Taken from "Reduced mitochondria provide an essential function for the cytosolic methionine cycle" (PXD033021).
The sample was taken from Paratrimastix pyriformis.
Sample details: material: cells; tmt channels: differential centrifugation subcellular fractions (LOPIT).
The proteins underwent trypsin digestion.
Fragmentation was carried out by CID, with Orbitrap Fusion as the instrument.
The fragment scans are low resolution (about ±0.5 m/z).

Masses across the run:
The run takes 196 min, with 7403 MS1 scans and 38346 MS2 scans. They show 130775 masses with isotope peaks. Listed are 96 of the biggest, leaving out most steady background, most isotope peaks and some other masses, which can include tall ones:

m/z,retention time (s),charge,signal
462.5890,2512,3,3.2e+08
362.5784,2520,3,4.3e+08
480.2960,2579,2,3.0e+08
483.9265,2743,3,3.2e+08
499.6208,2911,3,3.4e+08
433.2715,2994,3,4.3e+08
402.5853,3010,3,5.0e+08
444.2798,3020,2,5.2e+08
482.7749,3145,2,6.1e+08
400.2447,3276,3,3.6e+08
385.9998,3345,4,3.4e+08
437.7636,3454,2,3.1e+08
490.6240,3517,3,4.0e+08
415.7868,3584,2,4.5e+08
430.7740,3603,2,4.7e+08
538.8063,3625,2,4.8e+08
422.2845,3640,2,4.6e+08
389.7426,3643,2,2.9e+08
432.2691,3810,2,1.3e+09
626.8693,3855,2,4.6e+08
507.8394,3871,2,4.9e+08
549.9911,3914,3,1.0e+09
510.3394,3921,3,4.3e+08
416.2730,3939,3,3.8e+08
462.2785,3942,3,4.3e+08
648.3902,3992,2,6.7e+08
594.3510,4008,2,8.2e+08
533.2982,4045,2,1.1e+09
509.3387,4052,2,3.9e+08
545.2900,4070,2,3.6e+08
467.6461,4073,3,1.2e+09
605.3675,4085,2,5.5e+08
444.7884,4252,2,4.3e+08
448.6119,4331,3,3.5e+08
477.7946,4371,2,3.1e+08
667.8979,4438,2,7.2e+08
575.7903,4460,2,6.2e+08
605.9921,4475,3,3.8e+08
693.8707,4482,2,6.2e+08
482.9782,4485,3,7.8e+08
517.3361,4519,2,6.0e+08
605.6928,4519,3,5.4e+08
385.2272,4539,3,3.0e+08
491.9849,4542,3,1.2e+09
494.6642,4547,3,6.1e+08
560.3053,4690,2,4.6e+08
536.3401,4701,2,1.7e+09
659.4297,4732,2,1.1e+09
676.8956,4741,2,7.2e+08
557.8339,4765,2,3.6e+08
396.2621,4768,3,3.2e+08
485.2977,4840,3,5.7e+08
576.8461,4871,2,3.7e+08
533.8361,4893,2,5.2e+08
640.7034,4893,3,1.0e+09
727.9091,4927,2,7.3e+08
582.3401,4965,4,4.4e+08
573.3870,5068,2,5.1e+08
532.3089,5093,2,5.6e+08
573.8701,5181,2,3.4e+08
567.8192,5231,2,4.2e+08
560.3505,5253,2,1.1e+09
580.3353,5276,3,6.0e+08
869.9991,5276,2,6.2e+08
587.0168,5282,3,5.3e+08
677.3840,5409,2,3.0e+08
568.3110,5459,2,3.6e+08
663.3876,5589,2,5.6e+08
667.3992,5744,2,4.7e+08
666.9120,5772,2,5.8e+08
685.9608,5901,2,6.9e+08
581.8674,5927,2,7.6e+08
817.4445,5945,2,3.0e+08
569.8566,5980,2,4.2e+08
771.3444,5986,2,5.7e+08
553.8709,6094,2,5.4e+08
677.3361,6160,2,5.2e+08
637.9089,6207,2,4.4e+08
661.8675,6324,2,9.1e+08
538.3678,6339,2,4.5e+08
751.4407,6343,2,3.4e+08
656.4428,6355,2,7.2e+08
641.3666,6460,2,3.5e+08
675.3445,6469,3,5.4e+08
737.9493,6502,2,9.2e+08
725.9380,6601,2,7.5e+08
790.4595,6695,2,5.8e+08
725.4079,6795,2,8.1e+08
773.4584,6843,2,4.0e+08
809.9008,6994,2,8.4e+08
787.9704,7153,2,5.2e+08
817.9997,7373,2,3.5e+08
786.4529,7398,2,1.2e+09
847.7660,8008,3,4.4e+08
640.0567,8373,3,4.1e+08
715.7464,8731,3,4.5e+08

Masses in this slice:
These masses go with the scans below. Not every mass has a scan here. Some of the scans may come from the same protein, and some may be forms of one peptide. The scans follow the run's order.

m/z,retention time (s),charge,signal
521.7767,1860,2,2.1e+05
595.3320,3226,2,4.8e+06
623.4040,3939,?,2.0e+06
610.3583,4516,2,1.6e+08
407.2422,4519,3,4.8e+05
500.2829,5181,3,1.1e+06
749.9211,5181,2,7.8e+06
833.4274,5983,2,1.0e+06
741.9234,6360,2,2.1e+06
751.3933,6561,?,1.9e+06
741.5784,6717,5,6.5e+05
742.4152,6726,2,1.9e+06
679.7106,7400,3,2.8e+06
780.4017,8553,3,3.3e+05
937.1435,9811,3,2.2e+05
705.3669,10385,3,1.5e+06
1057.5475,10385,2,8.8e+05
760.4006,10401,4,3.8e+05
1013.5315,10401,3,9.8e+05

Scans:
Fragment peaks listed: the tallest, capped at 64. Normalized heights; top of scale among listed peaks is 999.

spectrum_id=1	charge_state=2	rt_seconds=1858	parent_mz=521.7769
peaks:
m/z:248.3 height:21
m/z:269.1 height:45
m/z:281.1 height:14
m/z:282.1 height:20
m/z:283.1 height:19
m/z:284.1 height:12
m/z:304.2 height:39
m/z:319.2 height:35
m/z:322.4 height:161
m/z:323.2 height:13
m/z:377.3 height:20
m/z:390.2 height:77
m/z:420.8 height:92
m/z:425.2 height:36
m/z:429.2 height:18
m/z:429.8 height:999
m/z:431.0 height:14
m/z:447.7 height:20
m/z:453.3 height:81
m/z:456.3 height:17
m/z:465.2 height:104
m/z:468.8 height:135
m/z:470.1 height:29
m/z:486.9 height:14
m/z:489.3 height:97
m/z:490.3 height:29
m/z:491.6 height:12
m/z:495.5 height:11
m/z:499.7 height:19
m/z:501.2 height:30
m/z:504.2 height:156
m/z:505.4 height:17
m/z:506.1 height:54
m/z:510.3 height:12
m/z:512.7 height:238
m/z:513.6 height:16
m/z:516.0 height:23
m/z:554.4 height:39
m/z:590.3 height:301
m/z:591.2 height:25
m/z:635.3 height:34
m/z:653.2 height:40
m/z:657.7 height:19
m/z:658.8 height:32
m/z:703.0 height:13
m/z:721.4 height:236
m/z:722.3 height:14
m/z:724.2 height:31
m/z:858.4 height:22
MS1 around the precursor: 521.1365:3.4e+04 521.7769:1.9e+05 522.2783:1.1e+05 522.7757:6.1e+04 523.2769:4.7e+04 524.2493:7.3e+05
Labelled peaks: 319.2 -> y3 +SGR; 390.2 -> y4 +A; 489.3 -> y5 +V; 590.3 -> y6 +T; 721.4 -> y7 +M; 858.4 -> y8 +H; 429.8 -> y8++; 465.2 -> y9++ +A; 322.4 -> b3 +LAH; 453.3 -> b4 +M; 554.4 -> b5 +T; 653.2 -> b6 +V; 420.8 -> y8-H2O++; 304.2 -> b3-H2O; 635.3 -> b6-H2O; 425.2 -> a4; 512.7 -> parent-H2O++; 490.3 -> y5 M+1; 591.2 -> y6 M+1; 722.3 -> y7 M+1
Suggested sequence: LAHMTVASGR
Match probability: 99%

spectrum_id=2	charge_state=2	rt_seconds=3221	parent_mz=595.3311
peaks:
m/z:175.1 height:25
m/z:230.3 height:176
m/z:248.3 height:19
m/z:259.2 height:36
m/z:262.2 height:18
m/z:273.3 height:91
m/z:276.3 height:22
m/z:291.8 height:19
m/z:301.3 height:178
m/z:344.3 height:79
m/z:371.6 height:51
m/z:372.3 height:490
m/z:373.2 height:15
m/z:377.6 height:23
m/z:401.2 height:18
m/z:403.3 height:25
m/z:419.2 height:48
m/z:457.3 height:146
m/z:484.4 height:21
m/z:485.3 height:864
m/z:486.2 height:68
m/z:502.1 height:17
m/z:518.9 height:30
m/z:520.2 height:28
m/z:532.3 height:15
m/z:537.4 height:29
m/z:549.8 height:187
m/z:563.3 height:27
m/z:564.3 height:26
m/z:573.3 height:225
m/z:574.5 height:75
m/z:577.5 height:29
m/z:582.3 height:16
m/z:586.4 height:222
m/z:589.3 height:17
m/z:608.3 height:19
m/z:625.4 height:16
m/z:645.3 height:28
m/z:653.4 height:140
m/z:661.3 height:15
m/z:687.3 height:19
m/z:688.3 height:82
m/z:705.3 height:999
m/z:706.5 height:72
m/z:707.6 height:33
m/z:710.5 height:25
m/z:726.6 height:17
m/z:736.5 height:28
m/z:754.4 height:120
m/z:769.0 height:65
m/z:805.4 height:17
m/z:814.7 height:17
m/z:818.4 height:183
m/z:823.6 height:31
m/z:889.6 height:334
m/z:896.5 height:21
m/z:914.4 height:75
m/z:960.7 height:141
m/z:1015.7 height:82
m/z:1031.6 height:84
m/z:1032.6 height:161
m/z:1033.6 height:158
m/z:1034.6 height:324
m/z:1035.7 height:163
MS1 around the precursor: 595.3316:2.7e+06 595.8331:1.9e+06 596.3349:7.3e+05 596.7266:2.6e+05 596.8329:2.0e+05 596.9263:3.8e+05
Labelled peaks: 175.1 -> y1 +R; 276.3 -> y2 +T; 537.4 -> y4 +TC(+57.02); 705.3 -> y6 +PA; 818.4 -> y7 +I; 889.6 -> y8 +A; 301.3 -> b1 +(+229.16)-A; 372.3 -> b2 +A; 485.3 -> b3 +I; 582.3 -> b4 +P; 653.4 -> b5 +A; 754.4 -> b6 +T; 914.4 -> b7 +C(+57.02); 1015.7 -> b8 +T; 259.2 -> y2-NH3; 419.2 -> y3-NH3; 520.2 -> y4-NH3; 688.3 -> y6-NH3; 736.5 -> b6-H2O; 896.5 -> b7-H2O; 273.3 -> a1; 457.3 -> a3; 586.4 -> parent-H2O++; 373.2 -> b2 M+1; 486.2 -> b3 M+1; 706.5 -> y6 M+1
Suggested sequence: (+229.16)-AAIPATC(+57.02)TR
Match probability: 99%

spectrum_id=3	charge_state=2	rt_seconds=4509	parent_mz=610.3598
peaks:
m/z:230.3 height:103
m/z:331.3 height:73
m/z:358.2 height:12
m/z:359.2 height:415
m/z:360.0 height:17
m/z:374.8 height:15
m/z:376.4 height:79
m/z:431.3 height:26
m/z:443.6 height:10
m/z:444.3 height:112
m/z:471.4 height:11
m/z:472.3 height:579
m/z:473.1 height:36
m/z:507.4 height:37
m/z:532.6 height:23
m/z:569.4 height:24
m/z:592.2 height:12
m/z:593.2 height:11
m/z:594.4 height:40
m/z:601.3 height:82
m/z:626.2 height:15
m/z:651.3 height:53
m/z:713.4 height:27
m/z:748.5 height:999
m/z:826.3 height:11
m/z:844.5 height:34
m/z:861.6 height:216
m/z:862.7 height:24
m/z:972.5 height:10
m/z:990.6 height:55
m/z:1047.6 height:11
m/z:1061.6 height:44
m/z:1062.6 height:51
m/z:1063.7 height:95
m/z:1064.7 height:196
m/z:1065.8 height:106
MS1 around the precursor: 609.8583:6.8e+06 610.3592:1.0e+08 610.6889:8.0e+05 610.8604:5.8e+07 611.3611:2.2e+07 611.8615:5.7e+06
Labelled peaks: 376.4 -> y1 +K(+229.16); 507.4 -> y2 +M; 594.4 -> y3 +S; 651.3 -> y4 +G; 748.5 -> y5 +P; 861.6 -> y6 +L; 431.3 -> y6++; 359.2 -> b1 +(+229.16)-E; 472.3 -> b2 +L; 569.4 -> b3 +P; 713.4 -> b5 +GS; 331.3 -> a1; 444.3 -> a2; 601.3 -> parent-H2O++; 360.0 -> b1 M+1; 473.1 -> b2 M+1; 862.7 -> y6 M+1
Suggested sequence: (+229.16)-ELPGSMK(+229.16)
Match probability: 99%

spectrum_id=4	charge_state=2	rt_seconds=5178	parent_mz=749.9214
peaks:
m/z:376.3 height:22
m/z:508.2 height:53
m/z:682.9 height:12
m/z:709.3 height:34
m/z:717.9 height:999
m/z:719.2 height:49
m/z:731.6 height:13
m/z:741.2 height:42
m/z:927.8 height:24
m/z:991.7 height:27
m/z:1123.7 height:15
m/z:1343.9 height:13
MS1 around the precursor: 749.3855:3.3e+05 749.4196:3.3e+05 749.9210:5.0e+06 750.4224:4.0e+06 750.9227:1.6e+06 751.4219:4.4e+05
Labelled peaks: 376.3 -> y1 +K(+229.16); 731.6 -> y4 +NQI; 991.7 -> y6 +M(+15.99)L; 508.2 -> b2 +(+229.16)-YD; 1123.7 -> b7; 741.2 -> parent-H2O++
Suggested sequence: (+229.16)-YDM(+15.99)LNQIK(+229.16)
Match probability: 90%

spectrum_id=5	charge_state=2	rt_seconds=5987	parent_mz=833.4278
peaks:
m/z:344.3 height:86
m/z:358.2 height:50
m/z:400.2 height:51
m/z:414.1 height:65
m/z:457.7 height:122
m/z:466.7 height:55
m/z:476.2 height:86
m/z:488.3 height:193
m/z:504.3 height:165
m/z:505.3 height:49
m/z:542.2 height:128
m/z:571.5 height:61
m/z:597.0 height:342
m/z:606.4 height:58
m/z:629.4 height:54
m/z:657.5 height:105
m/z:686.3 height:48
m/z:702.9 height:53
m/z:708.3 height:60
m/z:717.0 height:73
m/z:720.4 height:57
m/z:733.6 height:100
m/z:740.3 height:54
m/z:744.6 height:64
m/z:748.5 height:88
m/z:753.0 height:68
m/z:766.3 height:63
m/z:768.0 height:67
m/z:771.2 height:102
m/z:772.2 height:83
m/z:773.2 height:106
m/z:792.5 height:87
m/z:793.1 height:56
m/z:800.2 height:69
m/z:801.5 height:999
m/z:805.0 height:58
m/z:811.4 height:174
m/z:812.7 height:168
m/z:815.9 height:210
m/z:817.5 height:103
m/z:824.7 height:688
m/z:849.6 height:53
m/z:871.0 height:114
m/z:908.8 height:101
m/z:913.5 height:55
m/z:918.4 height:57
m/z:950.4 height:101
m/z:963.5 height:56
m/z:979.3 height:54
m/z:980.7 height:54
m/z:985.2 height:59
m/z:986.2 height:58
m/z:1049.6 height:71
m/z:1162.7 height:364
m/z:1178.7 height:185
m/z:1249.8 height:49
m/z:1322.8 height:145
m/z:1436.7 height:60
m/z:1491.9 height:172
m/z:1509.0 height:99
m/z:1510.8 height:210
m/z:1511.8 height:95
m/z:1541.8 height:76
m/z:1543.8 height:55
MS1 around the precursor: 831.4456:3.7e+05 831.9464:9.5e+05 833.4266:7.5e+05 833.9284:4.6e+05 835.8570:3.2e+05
Labelled peaks: 488.3 -> y4; 817.5 -> y7 +TVE; 918.4 -> y8 +T; 1162.7 -> y10 +PF; 1322.8 -> y11 +C(+57.02); 344.3 -> b1 +(+229.16)-N; 504.3 -> b2 +C(+57.02); 748.5 -> b4 +PF; 849.6 -> b5 +T; 950.4 -> b6 +T; 1049.6 -> b7 +V; 1178.7 -> b8 +E; 1249.8 -> b9 +A; 1491.9 -> b11 +LE; 476.2 -> a2; 720.4 -> a4; 824.7 -> parent-H2O++; 505.3 -> b2 M+1
Suggested sequence: (+229.16)-NC(+57.02)PFTTVEALER
Match probability: 99%

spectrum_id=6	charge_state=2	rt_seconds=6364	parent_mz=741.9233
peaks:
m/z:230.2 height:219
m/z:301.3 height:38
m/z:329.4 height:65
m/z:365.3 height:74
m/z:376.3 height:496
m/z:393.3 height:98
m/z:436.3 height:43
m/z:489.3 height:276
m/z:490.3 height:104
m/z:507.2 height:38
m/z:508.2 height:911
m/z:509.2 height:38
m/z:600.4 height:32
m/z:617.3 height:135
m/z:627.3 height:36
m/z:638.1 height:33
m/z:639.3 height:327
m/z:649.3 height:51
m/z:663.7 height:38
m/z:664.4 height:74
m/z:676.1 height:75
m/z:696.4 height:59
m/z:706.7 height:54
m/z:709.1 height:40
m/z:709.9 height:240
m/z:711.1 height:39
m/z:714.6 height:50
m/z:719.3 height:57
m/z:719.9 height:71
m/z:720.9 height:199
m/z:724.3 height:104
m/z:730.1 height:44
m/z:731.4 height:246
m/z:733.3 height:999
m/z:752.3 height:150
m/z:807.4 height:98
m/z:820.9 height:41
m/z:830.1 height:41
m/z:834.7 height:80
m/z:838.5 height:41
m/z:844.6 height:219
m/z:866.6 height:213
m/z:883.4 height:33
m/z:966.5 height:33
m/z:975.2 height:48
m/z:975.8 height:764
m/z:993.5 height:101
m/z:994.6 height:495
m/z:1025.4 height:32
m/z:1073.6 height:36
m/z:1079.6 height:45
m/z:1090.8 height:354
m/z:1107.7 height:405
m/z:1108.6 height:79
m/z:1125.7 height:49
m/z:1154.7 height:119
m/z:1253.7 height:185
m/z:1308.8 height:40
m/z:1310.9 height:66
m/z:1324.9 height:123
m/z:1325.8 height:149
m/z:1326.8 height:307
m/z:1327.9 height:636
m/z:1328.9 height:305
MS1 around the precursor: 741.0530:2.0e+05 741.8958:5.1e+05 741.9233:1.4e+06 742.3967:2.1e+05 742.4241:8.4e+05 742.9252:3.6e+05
Compared with scan 4, the neutral mass is about 16.00 Da lighter. Shared peaks include that scan's b2, y1 and y4. Shifted by that mass: that scan's b7 to 1107.7, y6 to 975.8.
Labelled peaks: 376.3 -> y1 +K(+229.16); 489.3 -> y2 +I; 617.3 -> y3 +Q; 731.4 -> y4 +N; 844.6 -> y5 +L; 975.8 -> y6 +M; 1090.8 -> y7 +D; 393.3 -> b1 +(+229.16)-Y; 508.2 -> b2 +D; 639.3 -> b3 +M; 752.3 -> b4 +L; 866.6 -> b5 +N; 994.6 -> b6 +Q; 1107.7 -> b7 +I; 600.4 -> y3-NH3; 714.6 -> y4-NH3; 1073.6 -> y7-NH3; 365.3 -> a1; 966.5 -> a6; 1079.6 -> a7; 733.3 -> parent-H2O++; 509.2 -> b2 M+1; 1108.6 -> b7 M+1
Suggested sequence: (+229.16)-YDMLNQIK(+229.16)
Match probability: 99%

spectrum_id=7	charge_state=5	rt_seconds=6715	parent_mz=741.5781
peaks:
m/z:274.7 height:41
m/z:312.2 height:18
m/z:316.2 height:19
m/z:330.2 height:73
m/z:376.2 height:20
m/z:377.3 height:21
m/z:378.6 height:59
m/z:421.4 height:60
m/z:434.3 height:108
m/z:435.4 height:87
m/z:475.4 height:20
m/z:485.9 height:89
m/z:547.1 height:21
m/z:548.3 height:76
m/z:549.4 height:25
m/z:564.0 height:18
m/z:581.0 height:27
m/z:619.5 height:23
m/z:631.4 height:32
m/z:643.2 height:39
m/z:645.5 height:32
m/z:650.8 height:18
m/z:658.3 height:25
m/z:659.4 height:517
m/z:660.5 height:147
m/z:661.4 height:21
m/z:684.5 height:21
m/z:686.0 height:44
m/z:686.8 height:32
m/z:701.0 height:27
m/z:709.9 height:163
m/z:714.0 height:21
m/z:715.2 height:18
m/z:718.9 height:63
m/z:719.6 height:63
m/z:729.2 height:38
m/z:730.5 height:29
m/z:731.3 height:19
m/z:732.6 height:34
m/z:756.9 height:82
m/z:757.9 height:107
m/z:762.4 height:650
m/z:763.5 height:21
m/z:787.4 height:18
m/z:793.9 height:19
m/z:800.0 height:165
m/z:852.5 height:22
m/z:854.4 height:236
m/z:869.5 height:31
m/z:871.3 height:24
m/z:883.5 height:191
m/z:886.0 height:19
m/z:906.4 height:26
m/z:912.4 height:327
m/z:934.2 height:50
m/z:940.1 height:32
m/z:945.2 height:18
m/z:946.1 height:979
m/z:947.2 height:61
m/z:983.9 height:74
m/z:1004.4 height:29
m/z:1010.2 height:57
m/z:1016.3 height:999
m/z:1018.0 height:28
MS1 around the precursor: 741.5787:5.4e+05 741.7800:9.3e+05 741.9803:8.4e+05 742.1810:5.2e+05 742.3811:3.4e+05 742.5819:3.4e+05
Labelled peaks: 376.2 -> y1 +K(+229.16); 756.9 -> y17+++; 800.0 -> y18+++ +E; 854.4 -> y19+++ +Y; 883.5 -> y20+++ +S; 912.4 -> y21+++ +S; 946.1 -> y22+++ +T; 1016.3 -> y24+++ +PI; 377.3 -> b1 +(+229.16)-F; 434.3 -> b2 +G; 659.4 -> b4 +PQ; 869.5 -> b6 +PI; 485.9 -> b7++ +T; 852.5 -> b6-NH3; 660.5 -> b4 M+1
Suggested sequence: (+229.16)-FGPQPITSSYEIVEADYVAC(+57.02)HHPSYIHK(+229.16)
Match probability: 95%

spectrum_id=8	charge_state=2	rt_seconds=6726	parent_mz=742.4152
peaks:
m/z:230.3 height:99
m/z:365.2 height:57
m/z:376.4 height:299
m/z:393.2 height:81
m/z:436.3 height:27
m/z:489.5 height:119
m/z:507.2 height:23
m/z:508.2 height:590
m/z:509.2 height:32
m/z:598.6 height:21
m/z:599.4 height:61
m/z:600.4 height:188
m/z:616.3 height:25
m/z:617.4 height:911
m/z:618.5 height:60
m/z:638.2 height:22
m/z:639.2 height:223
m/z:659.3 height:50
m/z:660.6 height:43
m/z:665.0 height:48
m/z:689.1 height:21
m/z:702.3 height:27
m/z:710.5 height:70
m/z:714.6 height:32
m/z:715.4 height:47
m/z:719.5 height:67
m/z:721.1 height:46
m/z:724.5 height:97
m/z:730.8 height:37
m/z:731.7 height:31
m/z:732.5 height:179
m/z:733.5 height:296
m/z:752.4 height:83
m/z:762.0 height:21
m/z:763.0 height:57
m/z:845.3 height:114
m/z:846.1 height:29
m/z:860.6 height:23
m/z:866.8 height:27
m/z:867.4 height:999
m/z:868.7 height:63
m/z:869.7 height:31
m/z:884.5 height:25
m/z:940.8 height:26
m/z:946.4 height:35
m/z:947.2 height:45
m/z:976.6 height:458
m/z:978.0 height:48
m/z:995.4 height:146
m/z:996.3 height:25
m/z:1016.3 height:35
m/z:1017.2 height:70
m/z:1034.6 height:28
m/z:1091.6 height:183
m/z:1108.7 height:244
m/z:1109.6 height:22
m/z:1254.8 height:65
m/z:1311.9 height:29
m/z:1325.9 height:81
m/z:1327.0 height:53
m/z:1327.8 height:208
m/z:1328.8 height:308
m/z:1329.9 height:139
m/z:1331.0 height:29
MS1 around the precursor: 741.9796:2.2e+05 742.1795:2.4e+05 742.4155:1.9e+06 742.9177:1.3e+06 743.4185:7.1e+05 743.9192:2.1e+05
Relative to scan 6, this peptide measures about 0.98 Da heavier. Shared peaks include that scan's b1, b2, b3, b4, y1, y2 and y3.
Labelled peaks: 376.4 -> y1 +K(+229.16); 489.5 -> y2 +I; 617.4 -> y3 +Q; 732.5 -> y4 +N(+0.98); 845.3 -> y5 +L; 976.6 -> y6 +M; 1091.6 -> y7 +D; 393.2 -> b1 +(+229.16)-Y; 508.2 -> b2 +D; 639.2 -> b3 +M; 752.4 -> b4 +L; 867.4 -> b5 +N(+0.98); 995.4 -> b6 +Q; 1108.7 -> b7 +I; 599.4 -> y3-H2O; 600.4 -> y3-NH3; 715.4 -> y4-NH3; 365.2 -> a1; 733.5 -> parent-H2O++; 509.2 -> b2 M+1; 618.5 -> y3 M+1; 996.3 -> b6 M+1; 1109.6 -> b7 M+1
Suggested sequence: (+229.16)-YDMLN(+0.98)QIK(+229.16)
Match probability: 99%

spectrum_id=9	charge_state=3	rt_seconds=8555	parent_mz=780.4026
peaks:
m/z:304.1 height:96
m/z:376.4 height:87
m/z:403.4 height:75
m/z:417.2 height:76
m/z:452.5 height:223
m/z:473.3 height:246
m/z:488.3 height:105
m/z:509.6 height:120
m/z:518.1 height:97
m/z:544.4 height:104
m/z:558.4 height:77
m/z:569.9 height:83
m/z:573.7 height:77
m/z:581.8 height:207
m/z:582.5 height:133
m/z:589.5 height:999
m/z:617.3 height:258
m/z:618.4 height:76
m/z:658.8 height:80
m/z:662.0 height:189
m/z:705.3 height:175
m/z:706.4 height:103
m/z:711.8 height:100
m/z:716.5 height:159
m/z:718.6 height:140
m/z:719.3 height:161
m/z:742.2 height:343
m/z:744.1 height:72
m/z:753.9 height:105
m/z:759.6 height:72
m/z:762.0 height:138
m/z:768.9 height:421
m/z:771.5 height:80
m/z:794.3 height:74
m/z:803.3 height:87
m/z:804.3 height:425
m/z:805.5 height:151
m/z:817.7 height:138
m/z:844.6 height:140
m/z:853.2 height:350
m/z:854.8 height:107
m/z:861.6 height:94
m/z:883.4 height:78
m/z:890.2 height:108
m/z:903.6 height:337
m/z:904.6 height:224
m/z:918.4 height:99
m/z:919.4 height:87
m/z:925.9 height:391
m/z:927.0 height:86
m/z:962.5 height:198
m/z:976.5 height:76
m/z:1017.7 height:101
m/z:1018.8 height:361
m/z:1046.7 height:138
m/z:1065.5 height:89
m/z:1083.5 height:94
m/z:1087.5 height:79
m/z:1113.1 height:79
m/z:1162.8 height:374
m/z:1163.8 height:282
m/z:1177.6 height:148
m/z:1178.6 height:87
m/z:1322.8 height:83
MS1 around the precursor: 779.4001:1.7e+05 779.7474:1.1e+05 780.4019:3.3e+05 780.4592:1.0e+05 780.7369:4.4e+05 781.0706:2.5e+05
Against scan 5, the neutral mass is about 673.34 Da heavier. Shared peaks include that scan's y4, y8, y10 and y11. Moved by the same mass: that scan's b1 to 1017.7 (b8 here), b2 to 1177.6 (b9 here).
Labelled peaks: 304.1 -> y2 +ER; 417.2 -> y3 +L; 488.3 -> y4 +A; 617.3 -> y5 +E; 716.5 -> y6 +V; 918.4 -> y8 +TT; 1065.5 -> y9 +F; 1162.8 -> y10 +P; 581.8 -> y10++; 1322.8 -> y11 +C(+57.02); 662.0 -> y11++; 719.3 -> y12++ +N; 558.4 -> b4; 705.3 -> b5 +F; 804.3 -> b6 +V; 903.6 -> b7 +V; 1017.7 -> b8 +N; 1177.6 -> b9 +C(+57.02); 589.5 -> b9++; 711.8 -> b11++ +PF; 762.0 -> b12++ +T; 1018.8 -> b17++; 1083.5 -> b18++ +E; 759.6 -> y13-H2O++; 853.2 -> b14-H2O++; 618.4 -> y5 M+1; 706.4 -> b5 M+1; 904.6 -> b7 M+1; 1163.8 -> y10 M+1; 1178.6 -> b9 M+1
Suggested sequence: (+229.16)-DGGVFVVNC(+57.02)PFTTVEALER
Match probability: 99%

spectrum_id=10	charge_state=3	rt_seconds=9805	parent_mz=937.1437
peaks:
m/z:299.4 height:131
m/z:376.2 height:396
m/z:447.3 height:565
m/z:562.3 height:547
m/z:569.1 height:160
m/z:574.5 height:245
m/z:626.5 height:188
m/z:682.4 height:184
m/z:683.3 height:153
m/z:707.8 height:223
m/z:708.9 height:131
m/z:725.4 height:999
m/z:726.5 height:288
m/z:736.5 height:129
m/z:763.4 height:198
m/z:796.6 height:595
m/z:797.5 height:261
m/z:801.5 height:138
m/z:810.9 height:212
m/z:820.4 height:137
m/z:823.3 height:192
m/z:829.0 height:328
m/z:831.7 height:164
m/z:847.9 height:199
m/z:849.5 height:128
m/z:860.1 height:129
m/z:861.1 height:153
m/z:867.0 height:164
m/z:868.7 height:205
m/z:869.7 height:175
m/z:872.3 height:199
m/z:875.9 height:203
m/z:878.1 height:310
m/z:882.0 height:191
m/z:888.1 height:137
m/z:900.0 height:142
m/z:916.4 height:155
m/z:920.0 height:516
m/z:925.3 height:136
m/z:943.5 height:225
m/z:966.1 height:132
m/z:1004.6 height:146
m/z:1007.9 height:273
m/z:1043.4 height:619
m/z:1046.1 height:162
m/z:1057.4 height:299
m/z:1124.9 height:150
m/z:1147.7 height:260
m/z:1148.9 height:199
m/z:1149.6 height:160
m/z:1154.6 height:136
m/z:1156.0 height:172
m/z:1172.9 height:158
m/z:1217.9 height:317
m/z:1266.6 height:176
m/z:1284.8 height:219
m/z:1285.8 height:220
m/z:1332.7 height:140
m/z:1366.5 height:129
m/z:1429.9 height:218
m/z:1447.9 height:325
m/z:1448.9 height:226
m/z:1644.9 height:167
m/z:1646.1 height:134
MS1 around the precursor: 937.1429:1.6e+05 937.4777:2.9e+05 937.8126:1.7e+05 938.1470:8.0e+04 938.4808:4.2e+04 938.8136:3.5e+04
Labelled peaks: 376.2 -> y1 +K(+229.16); 447.3 -> y2 +A; 562.3 -> y3 +D; 725.4 -> y4 +Y; 796.6 -> y5 +A; 943.5 -> y6 +F; 1147.7 -> y8 +GF; 574.5 -> y8++; 763.4 -> y11++ +YSQ; 1057.4 -> y16++; 626.5 -> b6; 1284.8 -> b12; 1007.9 -> b18++; 1043.4 -> b19++ +A; 1217.9 -> b22++ +YDA; 810.9 -> y12-H2O++; 1154.6 -> b11-NH3; 726.5 -> y4 M+1; 797.5 -> y5 M+1; 1285.8 -> b12 M+1
Suggested sequence: NTIAIIADETELYSQGFFAYDAK(+229.16)
Match probability: 99%

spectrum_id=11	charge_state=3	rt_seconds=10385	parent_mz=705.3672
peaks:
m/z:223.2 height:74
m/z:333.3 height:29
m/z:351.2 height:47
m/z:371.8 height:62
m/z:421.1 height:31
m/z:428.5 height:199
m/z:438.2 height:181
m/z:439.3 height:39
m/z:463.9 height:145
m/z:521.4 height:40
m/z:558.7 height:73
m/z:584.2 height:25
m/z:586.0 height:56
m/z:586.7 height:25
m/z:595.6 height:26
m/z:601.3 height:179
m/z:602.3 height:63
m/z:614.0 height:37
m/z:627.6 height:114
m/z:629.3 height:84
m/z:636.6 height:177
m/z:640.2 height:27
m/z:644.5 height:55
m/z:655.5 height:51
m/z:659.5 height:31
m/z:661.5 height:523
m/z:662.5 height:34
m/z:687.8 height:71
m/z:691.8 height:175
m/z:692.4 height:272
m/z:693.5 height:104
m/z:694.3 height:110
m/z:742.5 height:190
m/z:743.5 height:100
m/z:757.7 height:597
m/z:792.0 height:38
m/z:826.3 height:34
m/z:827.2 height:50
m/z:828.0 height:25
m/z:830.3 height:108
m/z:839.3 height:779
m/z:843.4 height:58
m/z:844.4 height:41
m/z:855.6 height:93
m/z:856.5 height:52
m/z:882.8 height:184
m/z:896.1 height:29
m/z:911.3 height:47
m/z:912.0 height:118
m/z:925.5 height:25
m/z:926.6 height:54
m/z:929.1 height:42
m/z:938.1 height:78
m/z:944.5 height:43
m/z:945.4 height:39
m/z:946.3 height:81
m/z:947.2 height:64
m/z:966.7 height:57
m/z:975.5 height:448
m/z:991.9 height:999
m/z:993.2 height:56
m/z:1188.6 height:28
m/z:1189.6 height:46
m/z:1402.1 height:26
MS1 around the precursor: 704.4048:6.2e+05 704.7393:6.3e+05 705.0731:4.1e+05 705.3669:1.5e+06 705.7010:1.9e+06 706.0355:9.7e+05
Labelled peaks: 223.2 -> y2 +GF; 351.2 -> y3 +Q; 438.2 -> y4 +S; 601.3 -> y5 +Y; 843.4 -> y7 +EL; 944.5 -> y8 +T; 1188.6 -> y10 +DE; 629.3 -> b4; 742.5 -> b5 +I; 855.6 -> b6 +I; 428.5 -> b6++; 926.6 -> b7 +A; 521.4 -> b8++ +D; 636.6 -> b10++ +ET; 757.7 -> b12++ +EL; 839.3 -> b13++ +Y; 882.8 -> b14++ +S; 946.3 -> b15++ +Q; 975.5 -> b16++ +G; 333.3 -> y3-H2O; 627.6 -> b10-H2O++; 691.8 -> b11-H2O++; 830.3 -> b13-H2O++; 463.9 -> b7++ or y8-H2O++; 439.3 -> y4 M+1; 602.3 -> y5 M+1; 743.5 -> b5 M+1; 856.5 -> b6 M+1
Suggested sequence: (+229.16)-NTIAIIADETELYSQGF
Match probability: 90%

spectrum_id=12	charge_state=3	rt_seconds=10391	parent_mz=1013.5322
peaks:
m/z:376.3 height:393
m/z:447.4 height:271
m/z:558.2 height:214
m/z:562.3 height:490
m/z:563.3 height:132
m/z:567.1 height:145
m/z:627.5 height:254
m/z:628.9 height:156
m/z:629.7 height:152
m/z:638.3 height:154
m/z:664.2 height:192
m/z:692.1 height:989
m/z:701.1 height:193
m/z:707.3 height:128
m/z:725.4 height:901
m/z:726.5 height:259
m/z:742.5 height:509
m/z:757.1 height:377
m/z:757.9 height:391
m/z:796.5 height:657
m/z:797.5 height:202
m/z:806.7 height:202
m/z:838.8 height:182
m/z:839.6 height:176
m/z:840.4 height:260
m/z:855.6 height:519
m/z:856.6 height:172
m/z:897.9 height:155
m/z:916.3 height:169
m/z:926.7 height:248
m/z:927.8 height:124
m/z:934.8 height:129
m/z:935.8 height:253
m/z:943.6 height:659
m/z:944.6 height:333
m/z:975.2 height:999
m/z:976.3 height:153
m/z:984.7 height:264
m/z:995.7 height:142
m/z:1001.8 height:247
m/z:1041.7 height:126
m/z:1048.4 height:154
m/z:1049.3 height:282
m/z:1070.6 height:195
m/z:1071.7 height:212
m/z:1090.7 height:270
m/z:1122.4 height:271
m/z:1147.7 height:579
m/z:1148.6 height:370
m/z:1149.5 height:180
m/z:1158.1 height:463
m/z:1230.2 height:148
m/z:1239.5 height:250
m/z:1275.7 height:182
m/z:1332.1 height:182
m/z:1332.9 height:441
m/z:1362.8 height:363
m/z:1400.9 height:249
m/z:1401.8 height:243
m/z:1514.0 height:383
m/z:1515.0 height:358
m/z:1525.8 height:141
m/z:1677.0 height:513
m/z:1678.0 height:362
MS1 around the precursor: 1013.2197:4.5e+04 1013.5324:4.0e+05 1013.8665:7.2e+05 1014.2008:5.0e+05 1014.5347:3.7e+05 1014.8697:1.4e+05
Against scan 10, the neutral mass is about 229.17 Da heavier. The peaks in common include scan 10's y1, y2, y3, y4, y5, y6 and y8. Moved by the same mass, divided by the ion's charge: that scan's b6 to 855.6, b12 to 1514.0, b18++ to 1122.4, b19++ to 1158.1, b22++ to 1332.1.
Labelled peaks: 376.3 -> y1 +K(+229.16); 447.4 -> y2 +A; 562.3 -> y3 +D; 725.4 -> y4 +Y; 796.5 -> y5 +A; 943.6 -> y6 +F; 1090.7 -> y7 +F; 1147.7 -> y8 +G; 1275.7 -> y9 +Q; 1362.8 -> y10 +S; 1525.8 -> y11 +Y; 934.8 -> y14++ +TEL; 742.5 -> b5; 855.6 -> b6 +I; 926.7 -> b7 +A; 1041.7 -> b8 +D; 1400.9 -> b11 +ETE; 701.1 -> b11++; 1514.0 -> b12 +L; 757.9 -> b12++; 1677.0 -> b13 +Y; 975.2 -> b16++ +SQG; 1122.4 -> b18++ +FF; 1158.1 -> b19++ +A; 1239.5 -> b20++ +Y; 1332.1 -> b22++ +DA; 692.1 -> b11-H2O++; 1230.2 -> b20-H2O++; 563.3 -> y3 M+1; 726.5 -> y4 M+1; 797.5 -> y5 M+1; 856.6 -> b6 M+1; 927.8 -> b7 M+1; 944.6 -> y6 M+1; 1148.6 -> y8 M+1; 1401.8 -> b11 M+1; 1515.0 -> b12 M+1; 1678.0 -> b13 M+1
Suggested sequence: (+229.16)-NTIAIIADETELYSQGFFAYDAK(+229.16)
Match probability: 99%

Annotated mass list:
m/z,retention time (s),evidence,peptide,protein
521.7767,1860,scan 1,LAHMTVASGR,Pyruvate:ferredoxin oxidoreductase (A0ABQ8U3W5)
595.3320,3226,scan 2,(+229.16)-AAIPATC(+57.02)TR,Pyruvate:ferredoxin oxidoreductase (A0ABQ8U3W5)
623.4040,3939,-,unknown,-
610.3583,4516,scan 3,(+229.16)-ELPGSMK(+229.16),Pyruvate:ferredoxin oxidoreductase (A0ABQ8U3W5)
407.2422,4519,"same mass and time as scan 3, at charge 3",(+229.16)-ELPGSMK(+229.16),Pyruvate:ferredoxin oxidoreductase (A0ABQ8U3W5)
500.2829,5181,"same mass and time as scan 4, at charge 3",(+229.16)-YDM(+15.99)LNQIK(+229.16),Pyruvate:ferredoxin oxidoreductase (A0ABQ8U3W5)
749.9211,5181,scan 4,(+229.16)-YDM(+15.99)LNQIK(+229.16),Pyruvate:ferredoxin oxidoreductase (A0ABQ8U3W5)
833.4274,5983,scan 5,(+229.16)-NC(+57.02)PFTTVEALER,Pyruvate:ferredoxin oxidoreductase (A0ABQ8U3W5)
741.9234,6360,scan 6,(+229.16)-YDMLNQIK(+229.16),Pyruvate:ferredoxin oxidoreductase (A0ABQ8U3W5)
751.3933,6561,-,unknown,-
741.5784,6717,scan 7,(+229.16)-FGPQPITSSYEIVEADYVAC(+57.02)HHPSYIHK(+229.16),Pyruvate:ferredoxin oxidoreductase (A0ABQ8U3W5)
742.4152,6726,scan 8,(+229.16)-YDMLN(+0.98)QIK(+229.16),Pyruvate:ferredoxin oxidoreductase (A0ABQ8U3W5)
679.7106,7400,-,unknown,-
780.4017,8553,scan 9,(+229.16)-DGGVFVVNC(+57.02)PFTTVEALER,Pyruvate:ferredoxin oxidoreductase (A0ABQ8U3W5)
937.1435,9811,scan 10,NTIAIIADETELYSQGFFAYDAK(+229.16),Pyruvate:ferredoxin oxidoreductase (A0ABQ8U3W5)
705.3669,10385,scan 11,(+229.16)-NTIAIIADETELYSQGF,Pyruvate:ferredoxin oxidoreductase (A0ABQ8U3W5)
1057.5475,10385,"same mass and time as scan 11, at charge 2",(+229.16)-NTIAIIADETELYSQGF,Pyruvate:ferredoxin oxidoreductase (A0ABQ8U3W5)
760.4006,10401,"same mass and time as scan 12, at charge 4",(+229.16)-NTIAIIADETELYSQGFFAYDAK(+229.16),Pyruvate:ferredoxin oxidoreductase (A0ABQ8U3W5)
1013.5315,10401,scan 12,(+229.16)-NTIAIIADETELYSQGFFAYDAK(+229.16),Pyruvate:ferredoxin oxidoreductase (A0ABQ8U3W5)

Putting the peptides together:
- Scans 1, 2, 3, 4, 5, 6, 7, 8, 9, 10, 11 and 12: 9 peptides of Pyruvate:ferredoxin oxidoreductase (PAPYR_12211, A0ABQ8U3W5). These scans cover residues 1027-1035, 1066-1075, 1151-1173 and 1185-1246 of its 1870 residues.